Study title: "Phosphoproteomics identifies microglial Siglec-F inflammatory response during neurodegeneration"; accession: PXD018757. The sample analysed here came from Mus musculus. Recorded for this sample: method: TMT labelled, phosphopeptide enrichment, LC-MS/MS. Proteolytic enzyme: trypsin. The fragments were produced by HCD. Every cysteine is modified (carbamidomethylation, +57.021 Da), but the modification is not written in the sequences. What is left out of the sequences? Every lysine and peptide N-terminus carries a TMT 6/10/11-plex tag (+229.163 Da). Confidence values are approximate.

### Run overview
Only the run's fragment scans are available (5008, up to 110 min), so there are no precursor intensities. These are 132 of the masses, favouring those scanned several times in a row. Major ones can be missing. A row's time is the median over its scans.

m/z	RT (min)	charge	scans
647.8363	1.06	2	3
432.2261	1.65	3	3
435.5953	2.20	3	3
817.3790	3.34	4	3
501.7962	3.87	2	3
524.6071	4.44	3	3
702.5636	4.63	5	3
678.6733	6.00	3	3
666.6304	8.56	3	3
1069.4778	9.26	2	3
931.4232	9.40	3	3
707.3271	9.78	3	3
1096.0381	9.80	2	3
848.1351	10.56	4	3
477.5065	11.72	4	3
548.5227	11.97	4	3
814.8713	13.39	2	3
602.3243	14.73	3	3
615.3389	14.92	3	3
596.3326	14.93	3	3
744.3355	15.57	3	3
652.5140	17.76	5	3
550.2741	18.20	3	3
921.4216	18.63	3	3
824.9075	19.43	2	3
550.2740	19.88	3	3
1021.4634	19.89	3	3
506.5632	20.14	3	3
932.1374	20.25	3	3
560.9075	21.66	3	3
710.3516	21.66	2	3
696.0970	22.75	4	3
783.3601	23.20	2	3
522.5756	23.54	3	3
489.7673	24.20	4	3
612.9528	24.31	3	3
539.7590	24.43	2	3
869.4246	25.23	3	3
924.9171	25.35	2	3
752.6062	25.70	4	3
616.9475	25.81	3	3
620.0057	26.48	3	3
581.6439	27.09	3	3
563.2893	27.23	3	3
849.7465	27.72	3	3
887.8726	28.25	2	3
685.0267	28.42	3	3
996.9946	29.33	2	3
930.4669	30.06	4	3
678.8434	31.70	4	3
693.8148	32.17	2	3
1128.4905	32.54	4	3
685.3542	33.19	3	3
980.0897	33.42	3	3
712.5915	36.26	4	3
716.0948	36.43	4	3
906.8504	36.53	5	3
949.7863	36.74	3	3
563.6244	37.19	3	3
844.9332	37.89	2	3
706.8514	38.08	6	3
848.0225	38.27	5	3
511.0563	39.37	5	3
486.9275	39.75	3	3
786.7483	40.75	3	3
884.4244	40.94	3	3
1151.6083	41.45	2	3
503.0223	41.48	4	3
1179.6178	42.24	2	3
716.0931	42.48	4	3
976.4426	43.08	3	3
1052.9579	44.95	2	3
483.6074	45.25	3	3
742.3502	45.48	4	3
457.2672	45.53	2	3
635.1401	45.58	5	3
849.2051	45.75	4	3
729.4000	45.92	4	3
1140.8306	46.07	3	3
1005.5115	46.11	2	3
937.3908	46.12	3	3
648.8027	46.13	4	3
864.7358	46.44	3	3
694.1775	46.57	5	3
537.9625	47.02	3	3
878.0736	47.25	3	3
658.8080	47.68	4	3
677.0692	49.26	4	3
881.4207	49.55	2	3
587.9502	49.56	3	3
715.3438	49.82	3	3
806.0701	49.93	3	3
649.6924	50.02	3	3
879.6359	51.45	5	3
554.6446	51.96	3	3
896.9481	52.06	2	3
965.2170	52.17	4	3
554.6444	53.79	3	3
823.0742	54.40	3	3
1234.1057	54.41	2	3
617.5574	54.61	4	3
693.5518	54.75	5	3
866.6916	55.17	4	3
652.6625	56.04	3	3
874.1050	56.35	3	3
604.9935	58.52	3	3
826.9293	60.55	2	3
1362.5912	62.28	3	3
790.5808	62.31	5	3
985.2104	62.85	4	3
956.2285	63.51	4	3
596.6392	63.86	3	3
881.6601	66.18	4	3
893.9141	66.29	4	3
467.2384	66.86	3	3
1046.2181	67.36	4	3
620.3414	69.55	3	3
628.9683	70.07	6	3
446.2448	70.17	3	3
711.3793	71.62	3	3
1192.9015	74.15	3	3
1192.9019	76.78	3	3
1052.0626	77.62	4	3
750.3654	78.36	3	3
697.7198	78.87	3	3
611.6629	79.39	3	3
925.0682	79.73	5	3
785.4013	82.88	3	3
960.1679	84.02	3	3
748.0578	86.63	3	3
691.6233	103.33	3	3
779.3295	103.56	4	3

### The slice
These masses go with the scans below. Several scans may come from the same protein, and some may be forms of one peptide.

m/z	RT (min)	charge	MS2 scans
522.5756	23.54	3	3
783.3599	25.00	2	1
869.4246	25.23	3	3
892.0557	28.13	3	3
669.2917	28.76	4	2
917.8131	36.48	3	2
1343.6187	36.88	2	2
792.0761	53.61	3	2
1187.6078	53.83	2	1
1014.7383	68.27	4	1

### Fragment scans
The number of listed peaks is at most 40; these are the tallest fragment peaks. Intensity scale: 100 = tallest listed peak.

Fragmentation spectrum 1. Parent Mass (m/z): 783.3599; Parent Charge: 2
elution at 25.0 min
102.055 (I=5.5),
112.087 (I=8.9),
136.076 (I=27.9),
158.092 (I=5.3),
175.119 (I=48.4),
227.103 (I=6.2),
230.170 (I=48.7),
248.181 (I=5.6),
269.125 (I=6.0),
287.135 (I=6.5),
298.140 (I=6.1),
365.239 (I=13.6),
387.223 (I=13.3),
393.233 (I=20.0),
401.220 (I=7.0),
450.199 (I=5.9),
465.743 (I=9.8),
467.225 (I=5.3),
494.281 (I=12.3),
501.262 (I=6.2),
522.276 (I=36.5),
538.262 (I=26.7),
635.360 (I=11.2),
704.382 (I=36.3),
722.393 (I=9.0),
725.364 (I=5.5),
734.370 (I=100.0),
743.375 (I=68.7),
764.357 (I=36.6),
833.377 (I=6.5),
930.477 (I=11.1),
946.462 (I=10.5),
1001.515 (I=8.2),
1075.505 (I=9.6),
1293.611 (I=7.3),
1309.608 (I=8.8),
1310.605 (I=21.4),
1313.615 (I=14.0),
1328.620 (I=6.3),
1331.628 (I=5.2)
Top hit: YEIS(ph)PEAYER
Conf.: 99%
Other possibilities: n/a
Protein: Tubulin-folding cofactor B (Tbcb, Q9D1E6)
Interpreted peaks: y1 at 175.12, y3 at 467.23, y4 at 538.26, y6 at 764.36, b1 at 393.23, b2 at 522.28, b3 at 635.36, y1-NH3 at 158.09, y2-NH3 at 287.14, y3-NH3 at 450.20, y7-H3PO4 at 833.38, y8-H3PO4 at 946.46, y9-H3PO4 at 1075.51, b4-H3PO4 at 704.38, b6-H3PO4 at 930.48, b7-H3PO4 at 1001.52, b9-H3PO4 at 1293.61, a1 at 365.24, a2 at 494.28, prec-H3PO4^2 at 734.37, internal PE at 227.10, internal PEA at 298.14, imm(E) at 102.06, imm(R-NH3) at 112.09, imm(Y) at 136.08, cleaved tag at 230.17

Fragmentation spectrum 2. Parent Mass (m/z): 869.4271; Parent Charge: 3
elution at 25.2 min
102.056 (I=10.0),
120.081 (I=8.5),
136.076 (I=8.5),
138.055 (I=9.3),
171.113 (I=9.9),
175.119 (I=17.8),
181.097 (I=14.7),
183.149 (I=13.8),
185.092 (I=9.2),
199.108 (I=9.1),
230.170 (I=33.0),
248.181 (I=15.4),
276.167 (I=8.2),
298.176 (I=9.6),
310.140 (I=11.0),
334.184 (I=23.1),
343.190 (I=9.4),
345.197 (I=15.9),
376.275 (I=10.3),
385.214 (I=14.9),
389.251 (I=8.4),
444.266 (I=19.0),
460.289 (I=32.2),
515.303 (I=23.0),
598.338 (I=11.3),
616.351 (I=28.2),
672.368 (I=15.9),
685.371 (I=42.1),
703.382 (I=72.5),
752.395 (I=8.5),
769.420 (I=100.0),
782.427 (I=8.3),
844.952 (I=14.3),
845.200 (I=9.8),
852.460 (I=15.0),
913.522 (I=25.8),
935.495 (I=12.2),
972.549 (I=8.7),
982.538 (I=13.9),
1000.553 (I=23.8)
Top hit: DVATSPISPTENNTT(ph)PPDALTR
Conf.: 90%
Other possibilities: n/a
Protein: Serine/threonine-protein kinase PAK 1 (Pak1, O88643)
Interpreted peaks: y1 at 175.12, y2 at 276.17, y3 at 389.25, y4 at 460.29, y6 at 672.37, y7 at 769.42, y7^2 at 385.21, b1 at 345.20, b2 at 444.27, b3 at 515.30, b4 at 616.35, b5 at 703.38, b7 at 913.52, b8 at 1000.55, y7-NH3 at 752.40, y8-H3PO4 at 852.46, b4-H2O at 598.34, b5-H2O at 685.37, b6-H2O at 782.43, b8-H2O at 982.54, internal VA at 171.11, internal PT-H2O at 181.10, internal SP at 185.09, internal PT at 199.11, internal SPI at 298.18, internal PPD at 310.14, imm(E) at 102.06, cleaved tag at 230.17

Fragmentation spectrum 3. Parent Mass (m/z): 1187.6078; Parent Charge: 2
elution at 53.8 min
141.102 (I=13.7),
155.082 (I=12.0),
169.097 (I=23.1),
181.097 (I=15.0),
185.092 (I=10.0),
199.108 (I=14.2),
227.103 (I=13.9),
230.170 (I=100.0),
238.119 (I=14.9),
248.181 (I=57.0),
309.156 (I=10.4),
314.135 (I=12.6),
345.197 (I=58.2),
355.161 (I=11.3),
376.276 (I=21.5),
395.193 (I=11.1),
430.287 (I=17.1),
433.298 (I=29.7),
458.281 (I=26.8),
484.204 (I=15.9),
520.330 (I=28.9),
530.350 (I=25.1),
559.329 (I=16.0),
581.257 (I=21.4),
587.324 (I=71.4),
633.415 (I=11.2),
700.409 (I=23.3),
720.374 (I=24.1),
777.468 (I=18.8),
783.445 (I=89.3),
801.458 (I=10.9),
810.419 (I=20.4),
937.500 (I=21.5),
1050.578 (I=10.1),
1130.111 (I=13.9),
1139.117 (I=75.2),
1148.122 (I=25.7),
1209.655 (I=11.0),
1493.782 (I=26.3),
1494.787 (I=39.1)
Top hit: DLELT(ph)PTSGTLCGSLSGK
Conf.: 75%
Other possibilities: DLELTPT(ph)SGTLCGSLSGK - 10%; DLELTPTS(ph)GTLCGSLSGK - 5%; DLELTPTSGT(ph)LCGSLSGK - 5%
Localization is not certain.
Protein: MAGUK p55 subfamily member 2 (Mpp2, Q9WV34)
Interpreted peaks for the first candidate: y1 at 376.28, y2 at 433.30, y3 at 520.33, y4 at 633.42, y6 at 777.47, y7 at 937.50, y8 at 1050.58, y13 at 1493.78, b1 at 345.20, b2 at 458.28, b3 at 587.32, b4 at 700.41, b5-H3PO4 at 783.45, a2 at 430.29, a3 at 559.33, internal PT-H2O at 181.10, internal PT at 199.11, cleaved tag at 230.17, y13 M+1 at 1494.79

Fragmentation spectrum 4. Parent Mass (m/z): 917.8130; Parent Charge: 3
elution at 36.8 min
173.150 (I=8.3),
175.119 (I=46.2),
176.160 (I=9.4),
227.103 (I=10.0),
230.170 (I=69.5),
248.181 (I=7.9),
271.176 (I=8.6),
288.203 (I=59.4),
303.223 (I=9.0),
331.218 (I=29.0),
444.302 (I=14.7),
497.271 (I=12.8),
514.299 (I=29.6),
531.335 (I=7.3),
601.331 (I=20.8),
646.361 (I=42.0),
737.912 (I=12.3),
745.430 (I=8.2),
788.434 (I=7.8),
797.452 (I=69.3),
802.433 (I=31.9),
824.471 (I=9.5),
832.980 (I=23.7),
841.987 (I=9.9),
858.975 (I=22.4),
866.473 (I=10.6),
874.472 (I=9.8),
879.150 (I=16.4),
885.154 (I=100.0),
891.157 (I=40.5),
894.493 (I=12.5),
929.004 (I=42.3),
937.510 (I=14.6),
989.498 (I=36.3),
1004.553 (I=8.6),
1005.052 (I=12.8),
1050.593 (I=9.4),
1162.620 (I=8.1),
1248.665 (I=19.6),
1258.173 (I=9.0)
Top hit: TLSDVEDQKELAS(ph)PVSPELR
Conf.: 99%
Other possibilities: n/a
Protein: E3 ubiquitin-protein ligase UBR4 (Ubr4, A2AN08)
Interpreted peaks: y1 at 175.12, y2 at 288.20, y4 at 514.30, y5 at 601.33, y7 at 797.45, b1 at 331.22, b2 at 444.30, b3 at 531.34, b4 at 646.36, b5 at 745.43, b6 at 874.47, b7 at 989.50, b9^2 at 737.91, b10^2 at 802.43, b11^2 at 858.98, b12^2 at 894.49, y2-NH3 at 271.18, y4-NH3 at 497.27, y8-H3PO4 at 866.47, y9-H3PO4 at 937.51, y10-H3PO4 at 1050.59, y13-H3PO4^2 at 832.98, y16-H3PO4^2 at 1004.55, b13-H3PO4^2 at 929.00, a1 at 303.22, prec-H3PO4^3 at 885.15, internal PE at 227.10, cleaved tag at 230.17, y16-H3PO4^2 M+1 at 1005.05

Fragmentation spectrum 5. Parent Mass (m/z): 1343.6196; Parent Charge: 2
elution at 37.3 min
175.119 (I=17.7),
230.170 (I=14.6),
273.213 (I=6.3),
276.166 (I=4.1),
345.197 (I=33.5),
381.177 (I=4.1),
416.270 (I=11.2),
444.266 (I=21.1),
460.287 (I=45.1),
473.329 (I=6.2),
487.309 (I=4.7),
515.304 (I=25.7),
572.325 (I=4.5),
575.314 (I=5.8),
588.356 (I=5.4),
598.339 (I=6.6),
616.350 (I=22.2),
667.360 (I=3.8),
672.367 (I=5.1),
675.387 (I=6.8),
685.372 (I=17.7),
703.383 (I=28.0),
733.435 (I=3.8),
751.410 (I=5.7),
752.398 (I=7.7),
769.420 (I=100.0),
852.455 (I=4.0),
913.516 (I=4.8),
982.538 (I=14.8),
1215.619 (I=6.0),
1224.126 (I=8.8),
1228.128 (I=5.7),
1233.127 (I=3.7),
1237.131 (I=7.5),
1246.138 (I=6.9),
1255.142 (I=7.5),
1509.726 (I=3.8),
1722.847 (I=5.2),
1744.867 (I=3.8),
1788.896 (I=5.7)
Against scan 2, this peptide measures about 79.97 Da heavier. Shared peaks include that scan's b4, b5, b7, y1, y2, y4, y6 and y7.
Top hit: DVATSPIS(ph)PTENNTT(ph)PPDALTR
Conf.: 85%
Other possibilities: DVATSPISPT(ph)ENNTT(ph)PPDALTR - 5%
Localization is not certain.
Protein: Serine/threonine-protein kinase PAK 1 (Pak1, O88643)
Interpreted peaks for the first candidate: y1 at 175.12, y2 at 276.17, y4 at 460.29, y5 at 575.31, y6 at 672.37, y7 at 769.42, b1 at 345.20, b2 at 444.27, b3 at 515.30, b4 at 616.35, b5 at 703.38, b7 at 913.52, y7-H2O at 751.41, y7-NH3 at 752.40, y8-H3PO4 at 852.46, b4-H2O at 598.34, b5-H2O at 685.37, b8-H3PO4 at 982.54, a2 at 416.27, a3 at 487.31, a4 at 588.36, a5 at 675.39, internal PPDA at 381.18, cleaved tag at 230.17

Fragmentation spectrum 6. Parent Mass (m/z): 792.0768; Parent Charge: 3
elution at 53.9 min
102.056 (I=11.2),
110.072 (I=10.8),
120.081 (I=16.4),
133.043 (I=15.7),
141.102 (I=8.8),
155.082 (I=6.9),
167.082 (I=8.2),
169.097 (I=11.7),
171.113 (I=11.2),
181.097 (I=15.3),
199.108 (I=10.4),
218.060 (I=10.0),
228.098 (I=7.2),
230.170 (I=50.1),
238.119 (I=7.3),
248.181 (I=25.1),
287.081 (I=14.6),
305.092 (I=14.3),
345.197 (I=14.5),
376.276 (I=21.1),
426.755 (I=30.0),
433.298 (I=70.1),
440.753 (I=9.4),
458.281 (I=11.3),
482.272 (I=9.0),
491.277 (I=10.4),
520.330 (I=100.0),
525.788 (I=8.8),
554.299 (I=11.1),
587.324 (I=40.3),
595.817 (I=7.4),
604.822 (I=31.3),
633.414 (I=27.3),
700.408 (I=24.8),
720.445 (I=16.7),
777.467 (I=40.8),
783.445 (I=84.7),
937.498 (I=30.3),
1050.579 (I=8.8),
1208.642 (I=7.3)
Top hit: DLELT(ph)PTSGTLCGSLSGK
Conf.: 99%
Other possibilities: n/a
Protein: MAGUK p55 subfamily member 2 (Mpp2, Q9WV34)
Interpreted peaks: y1 at 376.28, y2 at 433.30, y3 at 520.33, y4 at 633.41, y5 at 720.45, y6 at 777.47, y7 at 937.50, y8 at 1050.58, y10 at 1208.64, b1 at 345.20, b2 at 458.28, b3 at 587.32, b4 at 700.41, b5-H3PO4 at 783.45, internal PT-CO at 171.11, internal PT-H2O at 181.10, internal PT at 199.11, internal CG at 218.06, internal CGS-H2O at 287.08, internal CGS at 305.09, imm(E) at 102.06, imm(C(cam)) at 133.04, cleaved tag at 230.17

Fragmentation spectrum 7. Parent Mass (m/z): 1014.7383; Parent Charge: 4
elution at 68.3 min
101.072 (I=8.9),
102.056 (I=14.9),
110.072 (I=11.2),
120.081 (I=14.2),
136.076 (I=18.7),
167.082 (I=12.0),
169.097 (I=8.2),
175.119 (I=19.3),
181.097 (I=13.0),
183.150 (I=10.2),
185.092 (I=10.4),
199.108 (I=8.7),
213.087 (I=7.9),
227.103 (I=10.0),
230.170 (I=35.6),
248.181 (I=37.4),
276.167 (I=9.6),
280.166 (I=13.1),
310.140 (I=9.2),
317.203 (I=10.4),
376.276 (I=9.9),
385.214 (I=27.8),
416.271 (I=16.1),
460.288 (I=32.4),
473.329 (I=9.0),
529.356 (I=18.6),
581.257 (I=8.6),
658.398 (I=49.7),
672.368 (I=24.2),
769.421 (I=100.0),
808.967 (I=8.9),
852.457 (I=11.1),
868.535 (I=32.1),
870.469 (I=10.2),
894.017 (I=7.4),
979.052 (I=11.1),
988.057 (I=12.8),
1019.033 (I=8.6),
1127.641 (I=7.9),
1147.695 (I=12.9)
Top hit: SVIEPLPVT(ph)PTRDVATSPIS(ph)PTENNTT(ph)PPDALTR
Conf.: 20%
Other possibilities: SVIEPLPVT(ph)PTRDVATSPIS(ph)PT(ph)ENNTTPPDALTR - 15%; SVIEPLPVT(ph)PTRDVATSPIS(ph)PTENNT(ph)TPPDALTR - 15%; SVIEPLPVT(ph)PTRDVATS(ph)PIS(ph)PTENNTTPPDALTR - 10%
Localization is not certain.
Protein: Serine/threonine-protein kinase PAK 1 (Pak1, O88643), if the peptide is right
Interpreted peaks for the first candidate: y1 at 175.12, y2 at 276.17, y4 at 460.29, y6 at 672.37, y7 at 769.42, y7^2 at 385.21, b1 at 317.20, b2 at 416.27, b3 at 529.36, b4 at 658.40, b6 at 868.54, y8-H3PO4 at 852.46, b9-H3PO4 at 1147.70, b13-H3PO4^2 at 808.97, b15-H3PO4^2 at 894.02, b17-H3PO4^2 at 988.06, internal SP-H2O at 167.08, internal PT-H2O at 181.10, internal SP at 185.09, internal PT at 199.11, internal PD at 213.09, internal EP at 227.10, internal PPD at 310.14, imm(E) at 102.06, cleaved tag at 230.17

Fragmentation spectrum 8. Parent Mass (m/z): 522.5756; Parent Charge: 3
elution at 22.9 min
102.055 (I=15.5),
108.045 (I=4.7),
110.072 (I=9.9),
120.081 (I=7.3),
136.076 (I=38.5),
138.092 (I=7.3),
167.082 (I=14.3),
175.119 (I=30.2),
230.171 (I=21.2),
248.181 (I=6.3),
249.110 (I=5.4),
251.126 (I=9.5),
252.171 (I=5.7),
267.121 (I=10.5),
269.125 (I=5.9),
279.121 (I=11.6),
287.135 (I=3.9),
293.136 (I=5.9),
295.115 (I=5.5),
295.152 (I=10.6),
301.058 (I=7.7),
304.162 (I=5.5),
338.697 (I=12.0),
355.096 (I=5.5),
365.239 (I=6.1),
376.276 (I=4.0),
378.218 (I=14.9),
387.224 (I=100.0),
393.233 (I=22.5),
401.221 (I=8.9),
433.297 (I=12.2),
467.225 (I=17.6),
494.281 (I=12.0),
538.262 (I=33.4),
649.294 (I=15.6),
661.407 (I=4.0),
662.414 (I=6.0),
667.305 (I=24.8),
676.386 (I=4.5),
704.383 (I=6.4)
Same neutral mass as scan 1, in a different charge state, but 2 min earlier. Shared peaks include scan 1's b1, y1, y3 and y4.
Top hit: YEIS(ph)PEAYER
Conf.: 99%
Other possibilities: n/a
Protein: Tubulin-folding cofactor B (Tbcb, Q9D1E6)
Interpreted peaks: y1 at 175.12, y2 at 304.16, y3 at 467.23, y4 at 538.26, y5 at 667.31, b1 at 393.23, y2-NH3 at 287.14, y5-H2O at 649.29, b4-H3PO4 at 704.38, a1 at 365.24, a2 at 494.28, imm(E) at 102.06, imm(Y) at 136.08, cleaved tag at 230.17

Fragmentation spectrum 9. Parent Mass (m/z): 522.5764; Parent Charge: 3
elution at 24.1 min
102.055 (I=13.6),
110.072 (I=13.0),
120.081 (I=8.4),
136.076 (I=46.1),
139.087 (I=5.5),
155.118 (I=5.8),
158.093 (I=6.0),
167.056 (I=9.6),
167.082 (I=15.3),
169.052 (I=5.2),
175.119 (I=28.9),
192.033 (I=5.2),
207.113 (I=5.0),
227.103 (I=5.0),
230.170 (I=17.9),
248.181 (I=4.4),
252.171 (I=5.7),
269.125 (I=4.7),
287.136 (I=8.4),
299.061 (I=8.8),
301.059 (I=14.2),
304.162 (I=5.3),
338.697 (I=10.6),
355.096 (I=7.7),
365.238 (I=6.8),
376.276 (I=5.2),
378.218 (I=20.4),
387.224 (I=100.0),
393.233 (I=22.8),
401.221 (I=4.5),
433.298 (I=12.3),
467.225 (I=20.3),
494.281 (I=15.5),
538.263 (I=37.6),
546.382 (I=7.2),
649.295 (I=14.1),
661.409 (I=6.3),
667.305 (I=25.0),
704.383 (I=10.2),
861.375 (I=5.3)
Same neutral mass as scan 1, at another charge. Shared peaks include that scan's b1, y1, y3 and y4.
Top hit: YEIS(ph)PEAYER
Conf.: 99%
Other possibilities: n/a
Protein: Tubulin-folding cofactor B (Tbcb, Q9D1E6)
Interpreted peaks: y1 at 175.12, y2 at 304.16, y3 at 467.23, y4 at 538.26, y5 at 667.31, b1 at 393.23, y1-NH3 at 158.09, y2-NH3 at 287.14, y5-H2O at 649.30, b4-H3PO4 at 704.38, a1 at 365.24, a2 at 494.28, internal PE at 227.10, imm(E) at 102.06, imm(Y) at 136.08, cleaved tag at 230.17

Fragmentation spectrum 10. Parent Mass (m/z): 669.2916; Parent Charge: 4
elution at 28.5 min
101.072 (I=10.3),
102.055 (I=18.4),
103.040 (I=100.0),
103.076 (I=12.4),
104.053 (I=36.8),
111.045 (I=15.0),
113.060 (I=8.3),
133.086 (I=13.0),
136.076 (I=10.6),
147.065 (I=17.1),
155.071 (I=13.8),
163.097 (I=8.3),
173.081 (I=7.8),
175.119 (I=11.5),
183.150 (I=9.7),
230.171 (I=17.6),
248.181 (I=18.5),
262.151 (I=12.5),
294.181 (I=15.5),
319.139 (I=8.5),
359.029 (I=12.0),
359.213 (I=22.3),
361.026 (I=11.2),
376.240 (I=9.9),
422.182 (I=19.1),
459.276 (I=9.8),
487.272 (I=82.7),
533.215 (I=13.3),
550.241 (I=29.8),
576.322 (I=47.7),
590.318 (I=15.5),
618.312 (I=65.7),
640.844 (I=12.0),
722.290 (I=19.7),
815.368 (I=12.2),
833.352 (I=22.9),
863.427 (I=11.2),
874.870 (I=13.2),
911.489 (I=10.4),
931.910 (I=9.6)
Top hit: EQMPLT(ph)PPRFDSDEGDQCSR
Conf.: 98%
Other possibilities: n/a
Protein: cGMP-specific 3',5'-cyclic phosphodiesterase (Pde5a, Q8CG03)
Interpreted peaks: y1 at 175.12, y2 at 262.15, y3 at 422.18, y4 at 550.24, y6 at 722.29, y14^2 at 833.35, b1 at 359.21, b2 at 487.27, b3 at 618.31, y4-NH3 at 533.22, y15-H3PO4^2 at 874.87, b6-H3PO4 at 911.49, b13-H3PO4^2 at 863.43, a2 at 459.28, a3 at 590.32, imm(Q) at 101.07, imm(E) at 102.06, imm(M) at 104.05, cleaved tag at 230.17

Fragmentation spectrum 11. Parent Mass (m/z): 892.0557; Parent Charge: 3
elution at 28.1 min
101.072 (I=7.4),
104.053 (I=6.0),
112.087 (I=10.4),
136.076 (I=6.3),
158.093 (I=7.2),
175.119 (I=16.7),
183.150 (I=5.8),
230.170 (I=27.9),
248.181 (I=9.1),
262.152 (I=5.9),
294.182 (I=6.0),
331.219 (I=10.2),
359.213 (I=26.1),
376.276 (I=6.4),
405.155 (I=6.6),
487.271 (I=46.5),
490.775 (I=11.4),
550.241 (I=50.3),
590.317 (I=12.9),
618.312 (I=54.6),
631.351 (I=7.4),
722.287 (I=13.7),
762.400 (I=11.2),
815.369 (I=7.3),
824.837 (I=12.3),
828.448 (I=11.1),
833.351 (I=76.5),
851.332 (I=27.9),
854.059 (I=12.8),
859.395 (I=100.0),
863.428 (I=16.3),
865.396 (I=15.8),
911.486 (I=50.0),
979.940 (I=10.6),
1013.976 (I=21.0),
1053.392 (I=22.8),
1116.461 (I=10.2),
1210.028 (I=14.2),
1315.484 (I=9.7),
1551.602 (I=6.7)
The same neutral mass as scan 10, in a different charge state and at about the same time. Recurring here: that scan's b1, b2, b3, y1, y2, y4, y6 and y14^2.
Top hit: EQMPLT(ph)PPRFDSDEGDQCSR
Conf.: 99%
Other possibilities: n/a
Protein: cGMP-specific 3',5'-cyclic phosphodiesterase (Pde5a, Q8CG03)
Interpreted peaks: y1 at 175.12, y2 at 262.15, y4 at 550.24, y6 at 722.29, y7 at 851.33, y9 at 1053.39, y11 at 1315.48, y14^2 at 833.35, b1 at 359.21, b2 at 487.27, b3 at 618.31, b5 at 828.45, y1-NH3 at 158.09, y3-NH3 at 405.16, y13-NH3 at 1551.60, y14-NH3^2 at 824.84, y17-H3PO4^2 at 979.94, b6-H3PO4 at 911.49, b9-H3PO4^2 at 631.35, b11-H3PO4^2 at 762.40, b13-H3PO4^2 at 863.43, b16-H3PO4^2 at 1013.98, a1 at 331.22, a3 at 590.32, prec-H3PO4^3 at 859.40, imm(Q) at 101.07, imm(M) at 104.05, imm(R-NH3) at 112.09, cleaved tag at 230.17

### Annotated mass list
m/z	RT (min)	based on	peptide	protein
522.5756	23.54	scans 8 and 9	YEIS(ph)PEAYER	Tbcb
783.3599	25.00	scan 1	YEIS(ph)PEAYER	Tbcb
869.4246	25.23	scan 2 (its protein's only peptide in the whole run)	DVATSPISPTENNTT(ph)PPDALTR	Pak1 (rests on one peptide)
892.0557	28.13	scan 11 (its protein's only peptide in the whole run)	EQMPLT(ph)PPRFDSDEGDQCSR	Pde5a (rests on one peptide)
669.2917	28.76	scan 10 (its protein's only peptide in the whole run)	EQMPLT(ph)PPRFDSDEGDQCSR	Pde5a (rests on one peptide)
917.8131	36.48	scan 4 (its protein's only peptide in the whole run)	TLSDVEDQKELAS(ph)PVSPELR	Ubr4 (rests on one peptide)
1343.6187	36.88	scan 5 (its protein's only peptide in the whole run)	DVATSPIS(ph)PTENNTT(ph)PPDALTR (site uncertain)	Pak1 (rests on one peptide)
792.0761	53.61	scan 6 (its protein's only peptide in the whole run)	DLELT(ph)PTSGTLCGSLSGK	Mpp2 (rests on one peptide)
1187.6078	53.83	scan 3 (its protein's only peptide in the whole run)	DLELT(ph)PTSGTLCGSLSGK (site uncertain)	Mpp2 (rests on one peptide)
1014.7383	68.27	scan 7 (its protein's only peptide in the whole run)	SVIEPLPVT(ph)PTRDVATSPIS(ph)PTENNTT(ph)PPDALTR (only a guess)	Pak1, if the peptide is right (rests on one peptide)